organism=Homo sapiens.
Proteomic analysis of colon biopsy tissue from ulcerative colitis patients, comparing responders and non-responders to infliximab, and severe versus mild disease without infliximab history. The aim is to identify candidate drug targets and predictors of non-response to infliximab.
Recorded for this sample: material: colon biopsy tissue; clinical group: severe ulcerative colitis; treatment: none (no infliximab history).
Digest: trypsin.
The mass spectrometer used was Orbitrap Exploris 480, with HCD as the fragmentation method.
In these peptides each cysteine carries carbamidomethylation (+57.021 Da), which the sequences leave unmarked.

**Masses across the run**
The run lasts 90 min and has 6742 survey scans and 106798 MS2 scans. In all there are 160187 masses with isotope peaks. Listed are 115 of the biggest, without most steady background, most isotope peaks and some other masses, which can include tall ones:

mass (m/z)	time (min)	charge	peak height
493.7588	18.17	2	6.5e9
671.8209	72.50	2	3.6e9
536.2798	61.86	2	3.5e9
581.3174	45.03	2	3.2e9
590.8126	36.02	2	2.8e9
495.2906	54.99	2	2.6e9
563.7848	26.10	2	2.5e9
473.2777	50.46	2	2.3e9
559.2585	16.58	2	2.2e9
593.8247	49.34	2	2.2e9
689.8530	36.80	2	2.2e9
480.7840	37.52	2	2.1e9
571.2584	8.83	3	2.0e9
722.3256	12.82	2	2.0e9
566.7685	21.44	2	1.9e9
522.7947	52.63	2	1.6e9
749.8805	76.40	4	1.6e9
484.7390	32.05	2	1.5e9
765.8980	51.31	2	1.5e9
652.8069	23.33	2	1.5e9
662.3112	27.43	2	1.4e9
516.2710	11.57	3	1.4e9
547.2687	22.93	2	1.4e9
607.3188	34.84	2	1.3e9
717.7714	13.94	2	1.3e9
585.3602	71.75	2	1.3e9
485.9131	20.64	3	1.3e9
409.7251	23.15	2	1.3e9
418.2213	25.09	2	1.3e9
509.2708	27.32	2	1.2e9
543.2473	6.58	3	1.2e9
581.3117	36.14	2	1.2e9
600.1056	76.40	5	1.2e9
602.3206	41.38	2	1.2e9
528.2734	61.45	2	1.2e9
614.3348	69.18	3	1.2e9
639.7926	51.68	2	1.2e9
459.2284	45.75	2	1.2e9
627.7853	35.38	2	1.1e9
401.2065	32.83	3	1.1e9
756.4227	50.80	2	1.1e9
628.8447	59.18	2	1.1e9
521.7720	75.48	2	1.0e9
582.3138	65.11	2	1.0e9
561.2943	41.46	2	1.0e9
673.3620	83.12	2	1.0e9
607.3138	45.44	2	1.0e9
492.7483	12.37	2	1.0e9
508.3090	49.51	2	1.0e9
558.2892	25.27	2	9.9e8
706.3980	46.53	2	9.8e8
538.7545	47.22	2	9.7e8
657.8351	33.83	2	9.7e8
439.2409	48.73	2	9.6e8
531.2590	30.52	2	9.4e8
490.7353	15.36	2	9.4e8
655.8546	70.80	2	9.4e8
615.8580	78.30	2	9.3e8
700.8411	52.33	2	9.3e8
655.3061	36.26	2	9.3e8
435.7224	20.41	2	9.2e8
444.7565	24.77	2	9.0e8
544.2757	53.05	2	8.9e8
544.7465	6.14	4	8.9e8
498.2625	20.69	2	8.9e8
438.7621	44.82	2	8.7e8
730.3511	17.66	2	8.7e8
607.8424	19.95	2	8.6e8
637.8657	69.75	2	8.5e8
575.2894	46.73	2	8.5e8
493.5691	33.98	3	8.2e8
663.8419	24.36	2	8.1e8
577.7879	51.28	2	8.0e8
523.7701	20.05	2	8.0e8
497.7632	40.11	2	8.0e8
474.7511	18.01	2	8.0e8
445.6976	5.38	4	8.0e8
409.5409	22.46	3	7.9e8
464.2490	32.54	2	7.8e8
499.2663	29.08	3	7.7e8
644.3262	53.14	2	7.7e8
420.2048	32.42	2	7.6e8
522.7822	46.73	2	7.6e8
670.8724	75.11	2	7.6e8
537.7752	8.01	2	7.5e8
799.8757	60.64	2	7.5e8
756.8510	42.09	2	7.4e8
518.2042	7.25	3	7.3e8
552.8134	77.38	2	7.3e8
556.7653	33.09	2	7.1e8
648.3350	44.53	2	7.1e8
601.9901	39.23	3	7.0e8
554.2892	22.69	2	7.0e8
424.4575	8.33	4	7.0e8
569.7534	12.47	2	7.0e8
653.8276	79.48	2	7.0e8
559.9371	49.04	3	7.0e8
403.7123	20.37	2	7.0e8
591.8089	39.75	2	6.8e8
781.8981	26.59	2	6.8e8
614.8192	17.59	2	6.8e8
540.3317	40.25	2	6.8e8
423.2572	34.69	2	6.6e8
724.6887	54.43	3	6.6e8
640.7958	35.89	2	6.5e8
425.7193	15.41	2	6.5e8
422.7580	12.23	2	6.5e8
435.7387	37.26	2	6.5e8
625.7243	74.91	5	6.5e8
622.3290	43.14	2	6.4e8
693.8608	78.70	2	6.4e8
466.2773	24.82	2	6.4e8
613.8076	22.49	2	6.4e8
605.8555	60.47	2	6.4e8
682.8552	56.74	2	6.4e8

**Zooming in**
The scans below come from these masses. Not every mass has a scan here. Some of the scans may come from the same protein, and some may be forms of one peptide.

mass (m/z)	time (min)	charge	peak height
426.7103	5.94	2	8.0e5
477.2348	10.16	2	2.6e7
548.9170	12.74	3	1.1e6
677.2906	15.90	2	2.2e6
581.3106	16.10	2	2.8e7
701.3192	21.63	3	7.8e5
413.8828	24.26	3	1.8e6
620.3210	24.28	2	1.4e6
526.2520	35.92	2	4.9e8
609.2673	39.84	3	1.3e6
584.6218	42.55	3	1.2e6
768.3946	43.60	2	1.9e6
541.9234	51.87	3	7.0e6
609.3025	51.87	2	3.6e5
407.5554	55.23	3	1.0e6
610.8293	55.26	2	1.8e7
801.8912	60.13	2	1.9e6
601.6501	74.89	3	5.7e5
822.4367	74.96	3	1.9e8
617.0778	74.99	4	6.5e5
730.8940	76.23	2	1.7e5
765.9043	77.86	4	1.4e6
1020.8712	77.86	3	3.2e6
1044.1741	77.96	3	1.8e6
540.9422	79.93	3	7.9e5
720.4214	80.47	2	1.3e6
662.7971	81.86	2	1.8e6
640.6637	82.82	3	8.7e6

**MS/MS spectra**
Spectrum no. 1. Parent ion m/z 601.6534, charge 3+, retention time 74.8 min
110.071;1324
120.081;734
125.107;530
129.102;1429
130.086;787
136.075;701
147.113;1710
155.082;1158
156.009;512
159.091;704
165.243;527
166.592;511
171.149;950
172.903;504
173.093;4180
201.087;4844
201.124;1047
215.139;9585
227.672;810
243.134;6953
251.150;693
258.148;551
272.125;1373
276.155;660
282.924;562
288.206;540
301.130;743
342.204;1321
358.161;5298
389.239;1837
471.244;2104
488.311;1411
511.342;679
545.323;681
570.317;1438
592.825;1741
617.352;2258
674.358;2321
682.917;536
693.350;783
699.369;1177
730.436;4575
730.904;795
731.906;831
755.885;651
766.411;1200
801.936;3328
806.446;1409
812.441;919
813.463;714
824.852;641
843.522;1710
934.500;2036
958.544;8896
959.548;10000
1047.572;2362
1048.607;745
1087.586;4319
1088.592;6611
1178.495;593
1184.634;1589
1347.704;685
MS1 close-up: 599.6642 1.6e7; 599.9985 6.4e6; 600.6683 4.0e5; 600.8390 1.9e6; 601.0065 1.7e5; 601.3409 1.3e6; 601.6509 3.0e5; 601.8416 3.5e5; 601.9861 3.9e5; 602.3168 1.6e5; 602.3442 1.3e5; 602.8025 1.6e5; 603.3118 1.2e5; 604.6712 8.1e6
Annotated peaks:
110.071 immonium H
120.081 immonium F
136.075 immonium Y
173.093 a2
201.087 b2
272.125 b3
288.206 y2
592.825 y9^2
674.358 y10^2
693.350 y5
730.904 y11^2
766.411 y12^2
801.936 y13^2
806.446 y6
934.500 y7
1047.572 y8
1184.634 y9
1347.704 y10
Candidates, best first:
1. AEAAIYHLQLFEELR 0.99

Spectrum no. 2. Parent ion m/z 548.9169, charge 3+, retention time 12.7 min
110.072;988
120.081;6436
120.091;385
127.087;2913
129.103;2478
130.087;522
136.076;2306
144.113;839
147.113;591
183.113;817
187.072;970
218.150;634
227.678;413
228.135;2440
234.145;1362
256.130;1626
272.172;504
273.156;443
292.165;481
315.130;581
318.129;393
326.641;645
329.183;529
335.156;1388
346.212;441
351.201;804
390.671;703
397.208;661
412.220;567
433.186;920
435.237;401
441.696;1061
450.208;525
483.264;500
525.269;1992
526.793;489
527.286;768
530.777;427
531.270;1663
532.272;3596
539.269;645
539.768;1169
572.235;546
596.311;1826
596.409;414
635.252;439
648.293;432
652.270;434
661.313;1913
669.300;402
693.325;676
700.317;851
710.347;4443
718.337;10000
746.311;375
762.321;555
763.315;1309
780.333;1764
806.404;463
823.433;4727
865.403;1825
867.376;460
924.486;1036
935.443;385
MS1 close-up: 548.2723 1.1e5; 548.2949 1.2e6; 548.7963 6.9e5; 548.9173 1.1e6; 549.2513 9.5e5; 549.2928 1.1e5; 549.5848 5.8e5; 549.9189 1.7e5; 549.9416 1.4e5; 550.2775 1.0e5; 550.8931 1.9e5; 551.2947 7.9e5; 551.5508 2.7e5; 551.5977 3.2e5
Annotated peaks:
120.081 immonium F
129.103 y1-H2O
130.087 y1-NH3
136.076 immonium Y
147.113 y1
187.072 GE internal
218.150 y2
292.165 b2
315.130 GEQ internal
318.129 b5-NH3^2
326.641 b5^2
329.183 y3-NH3
346.212 y3
390.671 b6^2
532.272 y5
635.252 b5-NH3
652.270 b5
661.313 y6
718.337 y7
762.321 b6-H2O
763.315 b6-NH3
780.333 b6
865.403 y8
Candidates, best first:
1. YKDMNQFGEGEQAK 0.99

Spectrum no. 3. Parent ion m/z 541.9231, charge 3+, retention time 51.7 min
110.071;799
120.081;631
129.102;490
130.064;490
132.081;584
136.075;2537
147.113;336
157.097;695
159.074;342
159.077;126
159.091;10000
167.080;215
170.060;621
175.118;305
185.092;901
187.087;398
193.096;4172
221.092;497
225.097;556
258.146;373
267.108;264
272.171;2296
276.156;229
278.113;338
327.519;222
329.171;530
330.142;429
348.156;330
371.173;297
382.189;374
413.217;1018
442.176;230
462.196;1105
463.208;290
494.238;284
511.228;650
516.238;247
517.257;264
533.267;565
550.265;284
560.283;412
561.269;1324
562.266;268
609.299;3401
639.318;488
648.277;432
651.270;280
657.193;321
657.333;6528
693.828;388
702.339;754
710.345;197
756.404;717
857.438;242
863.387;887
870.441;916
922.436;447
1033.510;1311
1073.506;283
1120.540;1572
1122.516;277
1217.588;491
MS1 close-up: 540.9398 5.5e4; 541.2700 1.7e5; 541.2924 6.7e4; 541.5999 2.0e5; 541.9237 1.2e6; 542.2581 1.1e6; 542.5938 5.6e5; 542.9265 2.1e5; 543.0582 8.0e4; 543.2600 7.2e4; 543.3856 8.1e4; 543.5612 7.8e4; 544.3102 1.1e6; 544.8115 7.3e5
Annotated peaks:
110.071 immonium H
120.081 immonium F
129.102 y1-H2O
136.075 immonium Y
147.113 y1
157.097 PS-CO internal
159.091 immonium W
167.080 PS-H2O internal
185.092 PS internal
193.096 a2
221.092 b2
258.146 y2-H2O
267.108 HE internal
276.156 y2
278.113 YN internal
329.171 y5^2
330.142 PSY-H2O internal
348.156 PSY internal
371.173 WPS internal
382.189 PFH internal
413.217 y3
462.196 PSYN internal
511.228 PFHE internal
517.257 y8^2
560.283 y4
561.269 PSYNV internal
609.299 y10^2
639.318 y5-H2O
657.333 y5
693.828 y11-NH3^2
702.339 y11^2
756.404 y6
870.441 y7
1033.510 y8
1120.540 y9
1217.588 y10
Candidates, best first:
1. GYWPSYNVPFHEK 0.99

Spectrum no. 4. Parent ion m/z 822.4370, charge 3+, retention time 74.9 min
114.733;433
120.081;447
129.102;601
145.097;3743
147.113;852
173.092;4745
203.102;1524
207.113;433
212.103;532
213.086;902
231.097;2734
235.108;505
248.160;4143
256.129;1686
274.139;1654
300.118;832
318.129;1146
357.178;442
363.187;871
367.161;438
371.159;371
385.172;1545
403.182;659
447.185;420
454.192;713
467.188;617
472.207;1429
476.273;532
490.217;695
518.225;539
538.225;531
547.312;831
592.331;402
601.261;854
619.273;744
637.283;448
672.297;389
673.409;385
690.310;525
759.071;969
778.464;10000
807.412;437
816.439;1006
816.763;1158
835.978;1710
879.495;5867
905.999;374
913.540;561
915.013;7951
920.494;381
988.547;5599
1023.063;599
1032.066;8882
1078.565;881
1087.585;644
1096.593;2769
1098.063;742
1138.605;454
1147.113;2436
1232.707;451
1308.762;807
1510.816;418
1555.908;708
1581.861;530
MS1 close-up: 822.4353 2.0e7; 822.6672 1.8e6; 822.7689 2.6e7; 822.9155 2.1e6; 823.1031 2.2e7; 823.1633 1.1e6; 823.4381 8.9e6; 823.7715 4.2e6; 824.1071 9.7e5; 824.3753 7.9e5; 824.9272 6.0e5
Annotated peaks:
120.081 immonium F
129.102 y1-H2O
145.097 a2
147.113 y1
173.092 b2
203.102 TE-CO internal
207.113 SF-CO internal
213.086 DP internal
231.097 TE internal
235.108 SF internal
248.160 y2
256.129 b3-H2O
274.139 b3
300.118 SDP internal
318.129 TES internal
363.187 y3
371.159 ASDP internal
385.172 b4-H2O
403.182 b4
472.207 b5-H2O
476.273 y4
490.217 b5
547.312 y5
619.273 b6-H2O
637.283 b6
690.310 b7-H2O
778.464 y14^2
816.439 prec-H2O^3
816.763 prec-NH3^3
835.978 y15^2
879.495 y16^2
905.999 y17-H2O^2
913.540 y9
915.013 y17^2
988.547 y18^2
1023.063 y19-H2O^2
1032.066 y19^2
1087.585 y20-H2O^2
1096.593 y20^2
1138.605 y21-NH3^2
1147.113 y21^2
1232.707 y11
1555.908 y14
Candidates, best first:
1. TATESFASDPILYRPVAVALDTK 0.99

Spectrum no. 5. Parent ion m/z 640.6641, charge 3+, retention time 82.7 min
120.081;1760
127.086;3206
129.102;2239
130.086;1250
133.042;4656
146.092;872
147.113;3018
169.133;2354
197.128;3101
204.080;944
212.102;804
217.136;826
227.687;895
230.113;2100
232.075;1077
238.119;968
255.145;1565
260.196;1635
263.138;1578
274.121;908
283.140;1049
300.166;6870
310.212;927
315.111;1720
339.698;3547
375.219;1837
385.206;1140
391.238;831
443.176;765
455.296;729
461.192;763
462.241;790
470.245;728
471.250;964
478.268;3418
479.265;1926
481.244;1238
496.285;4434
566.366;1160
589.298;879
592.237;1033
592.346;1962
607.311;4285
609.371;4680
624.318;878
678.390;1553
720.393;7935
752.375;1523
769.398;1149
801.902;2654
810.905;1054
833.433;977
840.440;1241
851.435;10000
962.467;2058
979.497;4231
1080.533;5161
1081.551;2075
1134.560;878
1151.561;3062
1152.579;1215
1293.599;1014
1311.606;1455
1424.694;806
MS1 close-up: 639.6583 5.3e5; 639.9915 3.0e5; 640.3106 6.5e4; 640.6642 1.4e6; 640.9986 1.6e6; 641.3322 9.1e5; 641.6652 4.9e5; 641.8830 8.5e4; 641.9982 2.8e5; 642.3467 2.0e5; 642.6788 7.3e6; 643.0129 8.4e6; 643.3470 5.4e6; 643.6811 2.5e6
Annotated peaks:
129.102 y1-H2O
130.086 y1-NH3
133.042 immonium C(cam)
147.113 y1
169.133 PV-CO internal
197.128 PV internal
204.080 CA-CO internal
212.102 TQ-H2O internal
230.113 TQ internal
232.075 CA internal
260.196 y2
274.121 IC internal
283.140 b3-NH3
300.166 b3
310.212 PVI internal
385.206 b7^2
391.238 y3
462.241 b9-H2O^2
470.245 PVIC internal
471.250 b9^2
478.268 y4
479.265 b5-NH3
481.244 y8-H2O^2
496.285 b5
589.298 y5-H2O
592.346 b6-NH3
607.311 y5
609.371 b6
720.393 y6
752.375 b7-NH3
769.398 b7
801.902 y14-H2O^2
810.905 y14^2
833.433 y7-H2O
840.440 b8
851.435 y7
962.467 y8-NH3
979.497 y8
1080.533 y9
1134.560 y10-NH3
1151.561 y10
1293.599 y11-H2O
1311.606 y11
1424.694 y12
Candidates, best first:
1. AGK(carb)PVICATQMLESMIK 0.65
2. (carb)-AGKPVICATQMLESMIK 0.20
Localization is not certain.

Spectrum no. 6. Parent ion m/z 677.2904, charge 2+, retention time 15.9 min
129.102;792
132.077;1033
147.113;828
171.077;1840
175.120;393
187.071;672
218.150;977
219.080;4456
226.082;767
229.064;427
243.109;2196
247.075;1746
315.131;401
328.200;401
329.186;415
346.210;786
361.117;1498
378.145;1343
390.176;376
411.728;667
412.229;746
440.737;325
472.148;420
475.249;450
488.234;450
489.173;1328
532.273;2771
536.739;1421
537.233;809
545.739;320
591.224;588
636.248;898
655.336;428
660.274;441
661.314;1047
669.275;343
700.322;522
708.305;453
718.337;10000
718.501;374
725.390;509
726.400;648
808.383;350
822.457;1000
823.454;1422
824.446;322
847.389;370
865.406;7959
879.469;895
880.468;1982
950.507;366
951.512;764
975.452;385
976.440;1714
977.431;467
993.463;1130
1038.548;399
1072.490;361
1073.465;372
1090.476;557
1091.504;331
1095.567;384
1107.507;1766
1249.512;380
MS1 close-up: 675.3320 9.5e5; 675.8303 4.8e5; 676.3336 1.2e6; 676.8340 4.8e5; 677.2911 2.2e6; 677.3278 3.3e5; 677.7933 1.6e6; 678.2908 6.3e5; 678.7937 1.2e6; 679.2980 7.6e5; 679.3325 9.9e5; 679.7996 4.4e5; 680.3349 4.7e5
Against scan 2, the neutral mass is about 291.16 Da lighter. The peaks in common include that scan's y1, y2, y3, y5, y6, y7 and y8. Moved by the same mass: that scan's b5 to 361.117 (b3 here), b6 to 489.173 (b4 here).
Annotated peaks:
129.102 y1-H2O
147.113 y1
187.071 GE internal
218.150 y2
219.080 a2
229.064 b2-H2O
243.109 NQ internal
247.075 b2
315.131 GEQ internal
328.200 y3-H2O
329.186 y3-NH3
346.210 y3
361.117 b3
390.176 NQF internal
472.148 b4-NH3
475.249 y4
488.234 y9-H2O^2
489.173 b4
532.273 y5
545.739 y10-NH3^2
636.248 b5
661.314 y6
700.322 y7-H2O
718.337 y7
847.389 y8-H2O
865.406 y8
975.452 y9-H2O
976.440 y9-NH3
993.463 y9
1090.476 y10-NH3
1107.507 y10
Candidates, best first:
1. DMNQFGEGEQAK 0.99

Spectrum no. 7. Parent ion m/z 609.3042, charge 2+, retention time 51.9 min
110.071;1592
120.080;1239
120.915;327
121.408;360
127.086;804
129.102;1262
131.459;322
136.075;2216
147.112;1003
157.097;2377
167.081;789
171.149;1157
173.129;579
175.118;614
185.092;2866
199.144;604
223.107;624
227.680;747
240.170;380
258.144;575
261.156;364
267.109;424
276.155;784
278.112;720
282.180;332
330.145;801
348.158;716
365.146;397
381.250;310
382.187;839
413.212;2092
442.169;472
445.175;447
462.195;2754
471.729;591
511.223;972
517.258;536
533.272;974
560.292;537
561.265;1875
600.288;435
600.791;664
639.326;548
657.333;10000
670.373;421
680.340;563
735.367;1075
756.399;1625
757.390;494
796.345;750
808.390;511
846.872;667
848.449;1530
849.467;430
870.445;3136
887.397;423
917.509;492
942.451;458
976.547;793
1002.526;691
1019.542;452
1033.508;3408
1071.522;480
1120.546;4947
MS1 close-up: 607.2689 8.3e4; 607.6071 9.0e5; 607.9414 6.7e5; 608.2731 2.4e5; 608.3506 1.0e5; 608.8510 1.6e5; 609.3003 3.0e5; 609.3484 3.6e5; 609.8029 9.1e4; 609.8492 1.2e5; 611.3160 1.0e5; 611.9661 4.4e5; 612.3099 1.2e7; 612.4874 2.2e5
Compared with scan 3, the neutral mass is about 406.15 Da lighter. The two peak together, so the shorter may have broken off the longer in the ion source. Recurring here: scan 3's y2, y3, y5, y6, y7, y8, y8^2 and y9.
Annotated peaks:
110.071 immonium H
120.080 immonium F
129.102 y1-H2O
136.075 immonium Y
147.112 y1
157.097 a2
167.081 b2-H2O
185.092 b2
258.144 y2-H2O
267.109 HE internal
276.155 y2
278.112 YN internal
330.145 b3-H2O
348.158 b3
365.146 SYN internal
382.187 PFH internal
413.212 y3
445.175 b4-NH3
462.195 b4
471.729 b8^2
517.258 y8^2
533.272 a5
561.265 b5
600.288 prec-H2O^2
600.791 prec-NH3^2
639.326 y5-H2O
657.333 y5
756.399 y6
870.445 y7
942.451 b8
1033.508 y8
1120.546 y9
Candidates, best first:
1. PSYNVPFHEK 0.99

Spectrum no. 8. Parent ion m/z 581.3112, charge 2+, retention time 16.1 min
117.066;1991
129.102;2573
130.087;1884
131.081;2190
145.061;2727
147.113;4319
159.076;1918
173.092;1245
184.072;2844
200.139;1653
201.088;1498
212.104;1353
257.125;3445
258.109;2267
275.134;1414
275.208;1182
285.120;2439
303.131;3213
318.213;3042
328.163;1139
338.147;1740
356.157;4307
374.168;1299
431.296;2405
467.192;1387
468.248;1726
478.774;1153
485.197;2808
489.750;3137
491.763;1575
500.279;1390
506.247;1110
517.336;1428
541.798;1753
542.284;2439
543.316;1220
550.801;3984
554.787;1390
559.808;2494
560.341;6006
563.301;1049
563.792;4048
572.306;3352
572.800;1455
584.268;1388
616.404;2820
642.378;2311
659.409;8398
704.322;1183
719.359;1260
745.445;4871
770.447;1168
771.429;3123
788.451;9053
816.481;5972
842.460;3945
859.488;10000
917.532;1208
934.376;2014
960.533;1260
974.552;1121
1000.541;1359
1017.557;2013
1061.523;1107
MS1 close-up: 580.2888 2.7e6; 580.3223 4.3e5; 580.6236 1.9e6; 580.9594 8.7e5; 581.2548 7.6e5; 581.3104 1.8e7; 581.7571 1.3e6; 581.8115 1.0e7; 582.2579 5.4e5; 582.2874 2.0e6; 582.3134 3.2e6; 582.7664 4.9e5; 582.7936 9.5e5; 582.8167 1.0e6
Annotated peaks:
117.066 a2
129.102 y1-H2O
130.087 y1-NH3
131.081 GT-CO internal
145.061 b2
147.113 y1
159.076 GT internal
173.092 TA internal
184.072 b3-H2O
201.088 AE internal
275.134 a4
285.120 b4-H2O
303.131 b4
318.213 y2
356.157 b5-H2O
374.168 b5
431.296 y3
485.197 b6-H2O
500.279 y9-H2O^2
543.316 y4-NH3
560.341 y4
572.306 prec-H2O^2
572.800 prec-NH3^2
584.268 b7-H2O
642.378 y5-NH3
659.409 y5
770.447 y6-H2O
771.429 y6-NH3
788.451 y6
842.460 y7-NH3
859.488 y7
960.533 y8
1000.541 y9-NH3
1017.557 y9
Candidates, best first:
1. GSGTAEVELK(carb)K 0.85
2. none of these 0.15

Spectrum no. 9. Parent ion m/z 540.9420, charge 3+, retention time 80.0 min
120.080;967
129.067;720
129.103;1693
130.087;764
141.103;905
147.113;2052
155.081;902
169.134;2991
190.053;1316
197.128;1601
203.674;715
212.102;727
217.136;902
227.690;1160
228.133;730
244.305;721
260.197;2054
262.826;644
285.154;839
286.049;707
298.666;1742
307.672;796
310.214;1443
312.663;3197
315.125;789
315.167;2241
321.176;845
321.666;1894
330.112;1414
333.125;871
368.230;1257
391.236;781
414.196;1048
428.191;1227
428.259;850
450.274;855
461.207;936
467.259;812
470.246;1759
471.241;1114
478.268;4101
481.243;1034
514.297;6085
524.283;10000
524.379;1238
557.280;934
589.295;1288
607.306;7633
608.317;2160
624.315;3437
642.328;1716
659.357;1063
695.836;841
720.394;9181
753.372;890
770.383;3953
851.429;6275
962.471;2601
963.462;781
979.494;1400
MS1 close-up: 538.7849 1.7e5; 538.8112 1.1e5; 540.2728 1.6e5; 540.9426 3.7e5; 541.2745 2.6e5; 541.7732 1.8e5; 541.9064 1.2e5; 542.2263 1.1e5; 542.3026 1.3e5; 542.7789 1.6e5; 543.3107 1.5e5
Annotated peaks:
129.103 y1-H2O
130.087 y1-NH3
147.113 y1
169.134 a2
197.128 b2
260.197 y2
310.214 b3
333.125 CAT internal
391.236 y3
461.207 MLES internal
470.246 b4
478.268 y4
481.243 y8-H2O^2
589.295 y5-H2O
607.306 y5
624.315 b6-H2O
642.328 b6
720.394 y6
770.383 b7
851.429 y7
962.471 y8-NH3
979.494 y8
Candidates, best first:
1. PVICATQMLESMIK 0.99

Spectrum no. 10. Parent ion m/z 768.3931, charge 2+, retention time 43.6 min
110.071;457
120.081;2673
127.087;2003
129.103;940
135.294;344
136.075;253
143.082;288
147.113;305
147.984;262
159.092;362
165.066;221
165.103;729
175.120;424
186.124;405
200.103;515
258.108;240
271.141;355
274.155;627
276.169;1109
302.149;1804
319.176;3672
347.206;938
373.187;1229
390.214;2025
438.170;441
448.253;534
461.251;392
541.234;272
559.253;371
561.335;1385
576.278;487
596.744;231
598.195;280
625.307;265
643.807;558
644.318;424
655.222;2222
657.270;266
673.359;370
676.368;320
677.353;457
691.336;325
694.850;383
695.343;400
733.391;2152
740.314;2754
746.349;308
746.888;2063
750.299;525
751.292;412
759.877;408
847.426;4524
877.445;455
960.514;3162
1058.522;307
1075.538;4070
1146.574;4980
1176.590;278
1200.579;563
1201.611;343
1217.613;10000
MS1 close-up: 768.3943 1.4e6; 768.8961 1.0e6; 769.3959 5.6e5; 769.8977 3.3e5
Annotated peaks:
120.081 immonium F
143.082 AA internal
175.120 y1
258.108 AAD internal
276.169 y2
302.149 b2-NH3
319.176 b2
347.206 y3
373.187 b3-NH3
390.214 b3
448.253 y4
461.251 b4
559.253 b5-NH3
561.335 y5
576.278 b5
676.368 y6
733.391 y7
759.877 prec-NH3^2
847.426 y8
960.514 y9
1058.522 y10-NH3
1075.538 y10
1146.574 y11
1200.579 y12-NH3
1217.613 y12
Candidates, best first:
1. FK(carb)AADLNGDLTATR 0.85
2. none of these 0.15

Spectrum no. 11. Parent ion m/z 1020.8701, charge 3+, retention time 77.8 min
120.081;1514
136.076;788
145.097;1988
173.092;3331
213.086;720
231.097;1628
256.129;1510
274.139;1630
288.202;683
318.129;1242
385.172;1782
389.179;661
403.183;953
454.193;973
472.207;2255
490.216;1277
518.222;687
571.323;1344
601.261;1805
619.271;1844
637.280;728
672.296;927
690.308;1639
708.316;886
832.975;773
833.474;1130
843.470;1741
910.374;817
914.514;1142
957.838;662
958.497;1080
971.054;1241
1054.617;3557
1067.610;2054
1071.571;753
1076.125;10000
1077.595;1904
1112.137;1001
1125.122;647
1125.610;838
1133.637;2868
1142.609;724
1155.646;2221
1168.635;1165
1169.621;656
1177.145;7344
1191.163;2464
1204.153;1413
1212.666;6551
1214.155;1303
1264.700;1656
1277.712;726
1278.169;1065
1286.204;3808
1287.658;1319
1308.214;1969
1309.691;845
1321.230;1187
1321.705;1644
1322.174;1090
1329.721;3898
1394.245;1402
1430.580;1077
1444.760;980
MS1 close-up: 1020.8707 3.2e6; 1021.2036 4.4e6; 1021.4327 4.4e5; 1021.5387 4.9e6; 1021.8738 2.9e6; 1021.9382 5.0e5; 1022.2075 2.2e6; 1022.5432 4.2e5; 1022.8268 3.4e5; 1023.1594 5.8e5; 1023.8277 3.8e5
Compared with scan 4, the neutral mass is about 595.30 Da heavier. Shared peaks include scan 4's b2, b3, b4, b5 and b6. Shifted by that mass, divided by the ion's charge: that scan's y2 to 843.470 (y7 here), y3 to 958.497 (y8 here), y4 to 1071.571 (y9 here), y5 to 1142.609 (y10 here), y14^2 to 1076.125 (y19^2 here).
Annotated peaks:
120.081 immonium F
136.076 immonium Y
145.097 a2
173.092 b2
213.086 DP internal
231.097 TE internal
256.129 b3-H2O
274.139 b3
288.202 y2
318.129 TES internal
385.172 b4-H2O
403.183 b4
472.207 b5-H2O
490.216 b5
571.323 y5
619.271 b6-H2O
637.280 b6
690.308 b7-H2O
708.316 b7
832.975 y15^2
833.474 y15^2 iso1
843.470 y7
910.374 b9
914.514 y16^2
958.497 y8
971.054 y17^2
1067.610 y19-NH3^2
1071.571 y9
1076.125 y19^2
1125.122 y20-NH3^2
1125.610 y10-NH3
1133.637 y20^2
1142.609 y10
1168.635 y21-NH3^2
1177.145 y21^2
1204.153 y22-NH3^2
1212.666 y22^2
1277.712 y23-NH3^2
1286.204 y23^2
1329.721 y24^2
1394.245 y25^2
1444.760 y26^2
Candidates, best first:
1. TATESFASDPILYRPVAVALDTK(carb)GPEIR 0.85
2. none of these 0.15

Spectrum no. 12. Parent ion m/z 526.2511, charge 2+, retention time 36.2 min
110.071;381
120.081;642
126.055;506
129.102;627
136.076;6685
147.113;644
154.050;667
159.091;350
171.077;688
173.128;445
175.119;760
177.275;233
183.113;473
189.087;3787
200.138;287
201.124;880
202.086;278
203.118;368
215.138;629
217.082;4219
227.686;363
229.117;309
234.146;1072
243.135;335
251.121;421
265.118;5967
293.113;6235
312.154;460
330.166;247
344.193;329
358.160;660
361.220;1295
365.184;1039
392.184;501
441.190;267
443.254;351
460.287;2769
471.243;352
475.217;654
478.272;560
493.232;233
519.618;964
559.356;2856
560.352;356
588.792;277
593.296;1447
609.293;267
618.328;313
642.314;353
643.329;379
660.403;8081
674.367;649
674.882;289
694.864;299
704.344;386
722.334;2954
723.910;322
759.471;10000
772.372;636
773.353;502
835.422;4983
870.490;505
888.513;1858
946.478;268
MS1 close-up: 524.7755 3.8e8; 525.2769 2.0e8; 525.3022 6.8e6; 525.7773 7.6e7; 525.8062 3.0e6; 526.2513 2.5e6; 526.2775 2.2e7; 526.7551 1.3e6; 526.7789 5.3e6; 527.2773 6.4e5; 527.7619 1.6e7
Annotated peaks:
129.102 y1-H2O
147.113 y1
189.087 a2
217.082 b2
234.146 y2
312.154 b3-H2O
330.166 b3
358.160 LED internal
365.184 y3
471.243 LEDI internal
478.272 y4
593.296 y5
722.334 y6
835.422 y7
Candidates, best first:
1. SELEDIMSK 0.99
Apparently also in the isolation window: YEVTVVSVR (2+, m/z 526.29): y1 175.119, b2 293.113, y3 361.220, b3 392.184, y4 460.287, b4 493.232, y5 559.356, y6 660.403, y7 759.471, y8 888.513

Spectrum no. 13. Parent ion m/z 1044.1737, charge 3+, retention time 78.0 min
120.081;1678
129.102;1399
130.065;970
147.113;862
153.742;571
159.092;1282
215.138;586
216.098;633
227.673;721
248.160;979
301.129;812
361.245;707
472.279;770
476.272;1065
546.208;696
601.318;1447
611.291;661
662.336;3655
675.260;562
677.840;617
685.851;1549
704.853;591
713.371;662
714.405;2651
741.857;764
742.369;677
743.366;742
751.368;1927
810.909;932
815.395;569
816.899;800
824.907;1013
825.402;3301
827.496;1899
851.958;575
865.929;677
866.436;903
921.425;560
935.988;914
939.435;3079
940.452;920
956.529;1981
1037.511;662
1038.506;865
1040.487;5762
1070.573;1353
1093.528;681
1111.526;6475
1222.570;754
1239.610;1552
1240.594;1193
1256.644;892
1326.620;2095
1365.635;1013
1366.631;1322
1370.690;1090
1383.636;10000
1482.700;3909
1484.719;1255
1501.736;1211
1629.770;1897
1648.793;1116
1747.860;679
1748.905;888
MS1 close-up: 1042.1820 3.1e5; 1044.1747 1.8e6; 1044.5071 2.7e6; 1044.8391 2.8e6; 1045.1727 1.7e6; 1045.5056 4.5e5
Annotated peaks:
120.081 immonium F
129.102 y1-H2O
147.113 y1
159.092 immonium W
215.138 b2
216.098 SQ internal
248.160 y2
301.129 NW internal
361.245 y3
472.279 b4
476.272 y4
601.318 b5
611.291 y11-H2O^2
662.336 y6
685.851 b11^2
714.405 b6
741.857 y14^2
742.369 b12-H2O^2
751.368 b12^2
815.395 y15^2
824.907 b13^2
825.402 y7
827.496 b7
865.929 b14-NH3^2
866.436 b14-NH3^2 iso1
921.425 y8-H2O
939.435 y8
956.529 b8
1037.511 b18-NH3^2
1038.506 prec-NH3^3
1040.487 y9
1070.573 b9
1093.528 y10-H2O
1111.526 y10
1222.570 y11-NH3
1239.610 b10-NH3
1256.644 b10
1326.620 y12
1365.635 y13-H2O
1366.631 y13-NH3
1370.690 b11
1383.636 y13
1482.700 y14
1484.719 b12-NH3
1501.736 b12
1629.770 y15
1648.793 b13
1747.860 b14
Candidates, best first:
1. LTKEEILENWNMFVGSQATNYGEDLTK 0.99

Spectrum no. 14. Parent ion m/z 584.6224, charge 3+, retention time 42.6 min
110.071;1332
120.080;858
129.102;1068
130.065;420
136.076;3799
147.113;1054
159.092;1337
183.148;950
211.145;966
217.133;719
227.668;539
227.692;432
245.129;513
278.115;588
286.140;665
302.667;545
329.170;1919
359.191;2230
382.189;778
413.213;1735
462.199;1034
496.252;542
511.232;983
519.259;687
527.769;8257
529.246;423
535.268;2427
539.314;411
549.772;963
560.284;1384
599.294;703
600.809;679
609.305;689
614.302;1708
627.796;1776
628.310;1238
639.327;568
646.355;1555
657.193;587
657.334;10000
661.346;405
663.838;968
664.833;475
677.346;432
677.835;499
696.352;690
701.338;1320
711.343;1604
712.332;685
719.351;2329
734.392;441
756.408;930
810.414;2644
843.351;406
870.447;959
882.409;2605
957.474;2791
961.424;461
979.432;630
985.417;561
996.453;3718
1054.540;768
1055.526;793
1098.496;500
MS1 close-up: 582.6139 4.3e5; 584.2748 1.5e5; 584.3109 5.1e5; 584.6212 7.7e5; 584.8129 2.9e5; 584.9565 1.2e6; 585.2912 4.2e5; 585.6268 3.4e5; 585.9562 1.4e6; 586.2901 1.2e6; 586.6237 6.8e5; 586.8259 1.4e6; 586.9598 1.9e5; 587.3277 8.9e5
Compared with scan 3, this peptide measures about 128.10 Da heavier. Shared peaks include that scan's y1, y3, y4, y5, y5^2, y6, y7 and y10^2.
Annotated peaks:
110.071 immonium H
120.080 immonium F
129.102 y1-H2O
136.076 immonium Y
147.113 y1
159.092 immonium W
217.133 PF-CO internal
245.129 PF internal
278.115 YN internal
329.170 y5^2
382.189 PFH internal
413.213 y3
462.199 PSYN internal
511.232 PFHE internal
535.268 b4
560.284 y4
609.305 y10^2
614.302 b5-H2O
639.327 y5-H2O
657.334 y5
701.338 b6-H2O
719.351 b6
756.408 y6
870.447 y7
882.409 b7
979.432 b8-NH3
996.453 b8
Candidates, best first:
1. KGYWPSYNVPFHEK 0.99

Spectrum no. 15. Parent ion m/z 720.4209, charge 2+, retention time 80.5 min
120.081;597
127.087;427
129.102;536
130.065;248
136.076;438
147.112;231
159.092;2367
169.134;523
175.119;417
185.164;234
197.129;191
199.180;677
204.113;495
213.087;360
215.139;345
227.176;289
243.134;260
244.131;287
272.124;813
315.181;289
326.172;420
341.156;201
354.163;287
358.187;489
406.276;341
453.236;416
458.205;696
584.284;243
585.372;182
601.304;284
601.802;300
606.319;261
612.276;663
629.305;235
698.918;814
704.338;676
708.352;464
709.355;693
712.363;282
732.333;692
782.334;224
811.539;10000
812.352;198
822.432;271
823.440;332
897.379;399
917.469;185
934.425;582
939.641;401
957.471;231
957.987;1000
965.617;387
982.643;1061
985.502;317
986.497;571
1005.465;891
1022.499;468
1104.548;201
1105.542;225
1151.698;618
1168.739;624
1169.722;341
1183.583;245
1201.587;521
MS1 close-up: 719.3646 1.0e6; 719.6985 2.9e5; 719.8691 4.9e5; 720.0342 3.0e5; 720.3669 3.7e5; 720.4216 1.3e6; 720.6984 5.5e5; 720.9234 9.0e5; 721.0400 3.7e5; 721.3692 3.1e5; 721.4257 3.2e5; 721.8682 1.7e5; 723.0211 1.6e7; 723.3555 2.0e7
Annotated peaks:
159.092 immonium W
175.119 y1
197.129 TL-H2O internal
199.180 IL-CO internal
215.139 TL internal
227.176 IL internal
244.131 a3
272.124 b3
358.187 WK(carb) internal
406.276 y7^2
458.205 b4
612.276 b5-NH3
629.305 b5
708.352 b6-H2O
811.539 y7
965.617 y8-NH3
982.643 y8
1151.698 y9-NH3
1168.739 y9
Candidates, best first:
1. DGVWK(carb)PTLVILR 0.40
2. none of these 0.60

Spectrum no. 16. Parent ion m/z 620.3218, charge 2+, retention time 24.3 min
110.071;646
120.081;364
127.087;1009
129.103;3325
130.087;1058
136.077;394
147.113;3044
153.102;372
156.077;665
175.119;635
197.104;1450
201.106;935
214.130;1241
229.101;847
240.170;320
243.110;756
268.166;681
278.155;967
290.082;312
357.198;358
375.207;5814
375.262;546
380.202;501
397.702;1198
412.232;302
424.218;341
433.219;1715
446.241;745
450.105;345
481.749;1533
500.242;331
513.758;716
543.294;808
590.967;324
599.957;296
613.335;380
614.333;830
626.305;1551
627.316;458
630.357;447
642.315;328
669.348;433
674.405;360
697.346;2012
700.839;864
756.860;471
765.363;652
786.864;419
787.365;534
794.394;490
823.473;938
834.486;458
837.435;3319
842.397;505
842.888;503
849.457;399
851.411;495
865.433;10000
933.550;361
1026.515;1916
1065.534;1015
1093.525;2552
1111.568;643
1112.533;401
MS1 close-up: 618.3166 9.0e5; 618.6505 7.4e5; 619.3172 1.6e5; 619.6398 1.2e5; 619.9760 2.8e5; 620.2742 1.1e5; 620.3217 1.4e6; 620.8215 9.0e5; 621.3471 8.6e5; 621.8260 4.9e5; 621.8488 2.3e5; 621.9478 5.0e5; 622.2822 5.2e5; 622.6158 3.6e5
Annotated peaks:
129.103 y1-H2O
130.087 y1-NH3
147.113 y1
197.104 b2-NH3
201.106 PM-CO internal
214.130 b2
229.101 PM internal
278.155 y2
357.198 y3-H2O
375.207 y3
397.702 b7^2
424.218 b8-H2O^2
433.219 b8^2
446.241 y4
481.749 b9^2
513.758 y9^2
543.294 y5
614.333 y6
626.305 b5
669.348 a6
697.346 b6
794.394 b7
837.435 a8
865.433 b8
1026.515 y9
1065.534 a10
1093.525 b10
Candidates, best first:
1. GRPWEAPAPMK 0.99

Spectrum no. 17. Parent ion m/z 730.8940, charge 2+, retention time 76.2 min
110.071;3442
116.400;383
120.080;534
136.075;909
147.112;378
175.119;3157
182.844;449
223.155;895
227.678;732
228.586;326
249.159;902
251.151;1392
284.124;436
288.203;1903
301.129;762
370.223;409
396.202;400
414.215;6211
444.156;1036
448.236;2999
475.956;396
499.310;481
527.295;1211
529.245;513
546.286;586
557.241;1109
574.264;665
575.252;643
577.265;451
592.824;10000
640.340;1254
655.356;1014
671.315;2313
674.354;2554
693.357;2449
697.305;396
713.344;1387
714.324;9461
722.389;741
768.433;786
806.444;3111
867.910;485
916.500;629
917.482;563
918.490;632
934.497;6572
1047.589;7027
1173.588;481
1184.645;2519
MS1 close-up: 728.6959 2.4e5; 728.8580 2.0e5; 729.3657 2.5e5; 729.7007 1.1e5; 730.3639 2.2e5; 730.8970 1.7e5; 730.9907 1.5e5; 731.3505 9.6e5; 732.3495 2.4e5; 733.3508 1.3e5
Relative to scan 1, the neutral mass is about 342.16 Da lighter. The peaks in common include that scan's y2, y5, y6, y7, y8, y9, y9^2 and y10^2.
Annotated peaks:
110.071 immonium H
120.080 immonium F
136.075 immonium Y
175.119 y1
223.155 HL-CO internal
249.159 a2
251.151 HL internal
288.203 y2
301.129 YH internal
396.202 b3-H2O
414.215 b3
527.295 b4
546.286 y4
592.824 y9^2
655.356 b5
674.354 y10^2
693.357 y5
722.389 prec-NH3^2
768.433 b6
806.444 y6
916.500 y7-H2O
917.482 y7-NH3
918.490 y7-NH3 iso1
934.497 y7
1047.589 y8
1173.588 b9
1184.645 y9
Candidates, best first:
1. IYHLQLFEELR 0.99

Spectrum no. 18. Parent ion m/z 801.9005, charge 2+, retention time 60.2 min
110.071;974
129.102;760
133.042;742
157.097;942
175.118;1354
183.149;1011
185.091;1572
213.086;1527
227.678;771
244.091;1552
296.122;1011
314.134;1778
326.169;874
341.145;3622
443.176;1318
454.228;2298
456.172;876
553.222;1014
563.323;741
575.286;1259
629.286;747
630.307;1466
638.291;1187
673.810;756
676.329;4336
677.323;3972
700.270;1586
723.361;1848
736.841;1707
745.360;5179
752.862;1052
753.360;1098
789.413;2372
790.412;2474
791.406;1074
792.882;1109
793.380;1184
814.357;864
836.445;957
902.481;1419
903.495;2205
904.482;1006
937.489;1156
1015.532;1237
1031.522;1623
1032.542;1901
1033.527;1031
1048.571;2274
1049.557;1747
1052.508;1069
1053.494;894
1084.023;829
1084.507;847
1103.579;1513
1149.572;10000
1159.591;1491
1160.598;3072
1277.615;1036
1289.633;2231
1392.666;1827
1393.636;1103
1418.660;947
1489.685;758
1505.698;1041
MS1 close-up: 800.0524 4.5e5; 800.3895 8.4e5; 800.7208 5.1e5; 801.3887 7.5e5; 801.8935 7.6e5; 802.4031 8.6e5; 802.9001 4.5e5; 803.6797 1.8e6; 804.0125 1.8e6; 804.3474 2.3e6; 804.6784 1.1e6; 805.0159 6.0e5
Annotated peaks:
133.042 immonium C(cam)
175.118 y1
183.149 a2
296.122 PDT-H2O internal
314.134 PDT internal
326.169 b3
341.145 PDQ internal
454.228 b4
456.172 DQPD internal
553.222 PDQPD internal
563.323 y4
575.286 y9^2
630.307 y10-H2O^2
723.361 y5
736.841 y12-NH3^2
745.360 y12^2
792.882 prec-H2O^2
793.380 prec-NH3^2
836.445 y6
937.489 y7
1052.508 y8
1149.572 y9
1277.615 y10
1392.666 y11
1489.685 y12
Candidates, best first:
1. IPDQPDTLCFQIR 0.99

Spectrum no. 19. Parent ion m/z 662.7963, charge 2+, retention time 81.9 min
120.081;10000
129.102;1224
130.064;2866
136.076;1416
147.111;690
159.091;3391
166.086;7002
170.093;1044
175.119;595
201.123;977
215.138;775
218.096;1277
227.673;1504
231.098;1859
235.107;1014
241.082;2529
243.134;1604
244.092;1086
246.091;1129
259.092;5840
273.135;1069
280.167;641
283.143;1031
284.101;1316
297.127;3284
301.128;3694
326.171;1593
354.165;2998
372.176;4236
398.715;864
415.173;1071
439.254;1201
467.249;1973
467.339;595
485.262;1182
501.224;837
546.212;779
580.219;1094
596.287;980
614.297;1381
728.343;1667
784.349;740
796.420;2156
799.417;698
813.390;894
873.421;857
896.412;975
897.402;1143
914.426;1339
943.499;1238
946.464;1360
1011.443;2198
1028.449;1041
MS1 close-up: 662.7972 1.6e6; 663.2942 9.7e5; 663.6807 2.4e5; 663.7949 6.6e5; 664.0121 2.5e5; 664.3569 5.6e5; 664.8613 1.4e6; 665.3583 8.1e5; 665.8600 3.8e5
Annotated peaks:
120.081 immonium F
159.091 immonium W
166.086 y1
215.138 EI-CO internal
218.096 NM-CO internal
231.098 a2
241.082 b2-H2O
243.134 EI internal
244.092 EN internal
246.091 NM internal
259.092 b2
273.135 NW-CO internal
297.127 y2
301.128 NW internal
354.165 b3-H2O
372.176 b3
415.173 NWN internal
467.249 b4-H2O
485.262 b4
546.212 NWNM internal
580.219 y4-NH3
596.287 b5-H2O
614.297 b5
728.343 b6
896.412 b7-H2O
897.402 b7-NH3
914.426 b7
1011.443 b8-NH3
1028.449 b8
Candidates, best first:
1. EEILENWNMF 0.99

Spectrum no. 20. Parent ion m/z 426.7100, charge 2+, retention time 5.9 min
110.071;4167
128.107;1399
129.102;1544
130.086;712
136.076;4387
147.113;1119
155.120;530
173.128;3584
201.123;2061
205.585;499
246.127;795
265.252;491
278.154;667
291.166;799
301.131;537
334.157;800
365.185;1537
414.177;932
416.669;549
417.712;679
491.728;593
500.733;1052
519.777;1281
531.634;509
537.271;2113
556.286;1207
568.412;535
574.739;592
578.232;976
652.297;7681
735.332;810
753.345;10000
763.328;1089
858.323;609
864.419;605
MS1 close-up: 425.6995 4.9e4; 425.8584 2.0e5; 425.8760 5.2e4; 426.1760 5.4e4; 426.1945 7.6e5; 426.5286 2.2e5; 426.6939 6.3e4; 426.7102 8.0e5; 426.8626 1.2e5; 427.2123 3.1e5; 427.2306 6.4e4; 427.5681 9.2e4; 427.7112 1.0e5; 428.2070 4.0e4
Annotated peaks:
129.102 y1-H2O
130.086 y1-NH3
147.113 y1
173.128 a2
201.123 b2
278.154 y2
365.185 y3
537.271 y5
652.297 y6
735.332 y7-H2O
753.345 y7
Candidates, best first:
1. VTDTASMK 0.99

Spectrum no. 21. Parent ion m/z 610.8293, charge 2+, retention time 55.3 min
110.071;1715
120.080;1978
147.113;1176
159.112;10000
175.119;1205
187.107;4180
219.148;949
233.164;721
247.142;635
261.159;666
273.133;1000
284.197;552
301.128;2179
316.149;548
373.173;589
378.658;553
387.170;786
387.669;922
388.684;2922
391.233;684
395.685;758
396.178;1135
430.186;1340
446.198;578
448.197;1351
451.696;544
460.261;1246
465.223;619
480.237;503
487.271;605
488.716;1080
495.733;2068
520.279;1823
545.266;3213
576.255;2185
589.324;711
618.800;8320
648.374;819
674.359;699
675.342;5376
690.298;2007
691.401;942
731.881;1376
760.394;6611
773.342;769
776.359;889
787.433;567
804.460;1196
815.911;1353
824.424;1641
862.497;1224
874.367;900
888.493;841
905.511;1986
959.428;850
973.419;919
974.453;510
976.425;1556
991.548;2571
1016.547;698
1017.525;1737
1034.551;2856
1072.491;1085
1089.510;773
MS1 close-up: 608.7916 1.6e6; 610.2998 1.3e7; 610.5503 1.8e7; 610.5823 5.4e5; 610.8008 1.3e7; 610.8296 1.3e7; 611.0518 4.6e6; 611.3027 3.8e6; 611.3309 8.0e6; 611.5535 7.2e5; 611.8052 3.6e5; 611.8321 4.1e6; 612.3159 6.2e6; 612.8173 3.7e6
Annotated peaks:
147.113 y1
159.112 a2
187.107 b2
316.149 b3
391.233 y3
520.279 y4
674.359 y5-NH3
787.433 y6-NH3
804.460 y6
888.493 y7-NH3
905.511 y7
1016.547 y8-H2O
1017.525 y8-NH3
1034.551 y8
Candidates, best first:
1. SVETLK(carb)EMIK 0.85
2. none of these 0.15

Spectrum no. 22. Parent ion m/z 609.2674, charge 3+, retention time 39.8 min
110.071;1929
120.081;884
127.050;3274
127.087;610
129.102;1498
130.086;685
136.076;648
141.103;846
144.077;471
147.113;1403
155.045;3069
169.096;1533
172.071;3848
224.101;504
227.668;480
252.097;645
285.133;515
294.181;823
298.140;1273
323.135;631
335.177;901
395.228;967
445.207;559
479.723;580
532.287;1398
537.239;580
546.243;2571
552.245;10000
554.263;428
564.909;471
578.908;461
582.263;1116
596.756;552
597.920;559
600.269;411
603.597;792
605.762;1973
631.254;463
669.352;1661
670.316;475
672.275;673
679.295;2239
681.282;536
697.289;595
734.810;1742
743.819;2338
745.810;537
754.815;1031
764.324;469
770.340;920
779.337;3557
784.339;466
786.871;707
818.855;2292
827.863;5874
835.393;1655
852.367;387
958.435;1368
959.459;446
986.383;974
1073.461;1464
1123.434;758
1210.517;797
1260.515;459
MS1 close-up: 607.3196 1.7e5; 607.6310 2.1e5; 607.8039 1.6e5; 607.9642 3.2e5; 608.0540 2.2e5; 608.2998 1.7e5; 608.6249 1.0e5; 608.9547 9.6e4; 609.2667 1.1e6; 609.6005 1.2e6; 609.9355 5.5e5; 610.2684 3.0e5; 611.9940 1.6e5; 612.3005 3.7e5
Annotated peaks:
110.071 immonium H
120.081 immonium F
129.102 y1-H2O
130.086 y1-NH3
141.103 PA-CO internal
144.077 a2
147.113 y1
155.045 b2-NH3
169.096 PA internal
172.071 b2
252.097 b3-NH3
285.133 FH internal
294.181 y2
298.140 PAE internal
323.135 b4-NH3
335.177 y5^2
395.228 y3
445.207 PAEF internal
479.723 y8^2
532.287 y4
537.239 y9^2
552.245 y14^3
582.263 PAEFH internal
596.756 y10-H2O^2
603.597 prec-NH3^3
605.762 y10^2
679.295 y11^2
697.289 PAEFHD internal
734.810 y12-H2O^2
743.819 y12^2
770.340 y13-H2O^2
779.337 y13^2
818.855 y14-H2O^2
827.863 y14^2
958.435 y8
1073.461 y9
1210.517 y10
Candidates, best first:
1. GNPAEFHDSSDHHTFK 0.99

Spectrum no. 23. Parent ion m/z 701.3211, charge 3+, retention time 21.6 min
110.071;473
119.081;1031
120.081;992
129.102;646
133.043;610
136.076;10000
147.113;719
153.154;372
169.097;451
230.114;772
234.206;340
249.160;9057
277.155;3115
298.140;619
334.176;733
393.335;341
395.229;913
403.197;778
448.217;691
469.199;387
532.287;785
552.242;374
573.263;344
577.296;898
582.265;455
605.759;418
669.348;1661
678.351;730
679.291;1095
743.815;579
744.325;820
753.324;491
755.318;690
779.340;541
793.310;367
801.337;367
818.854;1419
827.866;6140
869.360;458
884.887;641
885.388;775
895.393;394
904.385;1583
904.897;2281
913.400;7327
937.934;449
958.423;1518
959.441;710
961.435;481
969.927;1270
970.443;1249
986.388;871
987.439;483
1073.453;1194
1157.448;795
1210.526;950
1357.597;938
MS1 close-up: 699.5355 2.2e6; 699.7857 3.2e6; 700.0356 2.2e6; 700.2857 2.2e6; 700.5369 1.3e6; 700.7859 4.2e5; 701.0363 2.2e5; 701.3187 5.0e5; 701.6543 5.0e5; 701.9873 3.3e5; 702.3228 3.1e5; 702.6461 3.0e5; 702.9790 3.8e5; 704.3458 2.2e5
Relative to scan 22, the neutral mass is about 276.16 Da heavier. Recurring here: scan 22's y8, y9, y10, y10^2, y11^2, y12^2, y13^2 and y14^2.
Annotated peaks:
110.071 immonium H
120.081 immonium F
129.102 y1-H2O
136.076 immonium Y
147.113 y1
169.097 PA internal
249.160 a2
277.155 b2
298.140 PAE internal
334.176 b3
395.229 y3
448.217 b4
532.287 y4
582.265 PAEFH internal
605.759 y10^2
669.348 y5
679.291 y11^2
743.815 y12^2
779.340 y13^2
818.854 y14-H2O^2
827.866 y14^2
884.887 y15^2
885.388 y15^2 iso1
904.385 y16-H2O^2
904.897 b16^2
913.400 y16^2
958.423 y8
961.435 y17-NH3^2
969.927 y17^2
1073.453 y9
1210.526 y10
1357.597 y11
Candidates, best first:
1. YLGNPAEFHDSSDHHTFK 0.99

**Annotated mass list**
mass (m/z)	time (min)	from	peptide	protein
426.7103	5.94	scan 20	VTDTASMK	PLBD1
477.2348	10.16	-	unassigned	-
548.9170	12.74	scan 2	YKDMNQFGEGEQAK	HDLBP
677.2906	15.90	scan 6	DMNQFGEGEQAK	HDLBP
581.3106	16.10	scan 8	GSGTAEVELK(carb)K	PKM
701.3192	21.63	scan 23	YLGNPAEFHDSSDHHTFK	RCN1
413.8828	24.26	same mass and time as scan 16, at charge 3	GRPWEAPAPMK	FBLIM1
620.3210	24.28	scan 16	GRPWEAPAPMK	FBLIM1
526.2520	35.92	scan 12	SELEDIMSK	PREX1
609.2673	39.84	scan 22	GNPAEFHDSSDHHTFK	RCN1
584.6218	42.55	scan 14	KGYWPSYNVPFHEK	PLBD1
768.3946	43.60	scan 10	FK(carb)AADLNGDLTATR	RCN1
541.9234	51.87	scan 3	GYWPSYNVPFHEK	PLBD1
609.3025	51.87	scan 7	PSYNVPFHEK	PLBD1
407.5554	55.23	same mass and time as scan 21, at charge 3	SVETLK(carb)EMIK	PKM
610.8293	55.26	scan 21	SVETLK(carb)EMIK	PKM
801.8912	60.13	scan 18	IPDQPDTLCFQIR	PREX1
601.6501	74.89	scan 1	AEAAIYHLQLFEELR	PKM
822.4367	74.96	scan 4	TATESFASDPILYRPVAVALDTK	PKM
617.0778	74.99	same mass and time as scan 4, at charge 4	TATESFASDPILYRPVAVALDTK	PKM
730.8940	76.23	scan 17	IYHLQLFEELR	PKM
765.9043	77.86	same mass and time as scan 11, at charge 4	TATESFASDPILYRPVAVALDTK(carb)GPEIR	PKM
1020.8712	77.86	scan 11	TATESFASDPILYRPVAVALDTK(carb)GPEIR	PKM
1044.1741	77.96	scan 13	LTKEEILENWNMFVGSQATNYGEDLTK	RCN1
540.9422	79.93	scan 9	PVICATQMLESMIK	PKM
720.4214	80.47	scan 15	DGVWK(carb)PTLVILR (only a guess)	ARPC1A, if the peptide is right
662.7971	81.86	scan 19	EEILENWNMF	RCN1
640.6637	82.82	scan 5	AGK(carb)PVICATQMLESMIK (site uncertain)	PKM

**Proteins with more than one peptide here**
- Scans 1, 4, 5, 8, 9, 11, 17 and 21: 8 peptides of Pyruvate kinase PKM (PKM, P14618). These scans cover residues 57-66, 93-120, 126-136, 320-336 and 385-399 of its 531 residues.
- Scans 2 and 6: 2 peptides of Vigilin (HDLBP, Q00341). These scans cover residues 89-102 of its 1268 residues.
- Scans 3, 7, 14 and 20: 4 peptides of Phospholipase B-like 1 (PLBD1, Q6P4A8). These scans cover residues 395-408 and 444-451 of its 553 residues.
- Scans 10, 13, 19, 22 and 23: 5 peptides of Reticulocalbin-1 (RCN1, Q15293). These scans cover residues 148-165, 175-188 and 300-326 of its 331 residues.
- Scans 12 and 18: 2 peptides of Phosphatidylinositol 3,4,5-trisphosphate-dependent Rac exchanger 1 protein (PREX1, Q8TCU6). These scans cover residues 505-513 and 712-724 of its 1659 residues.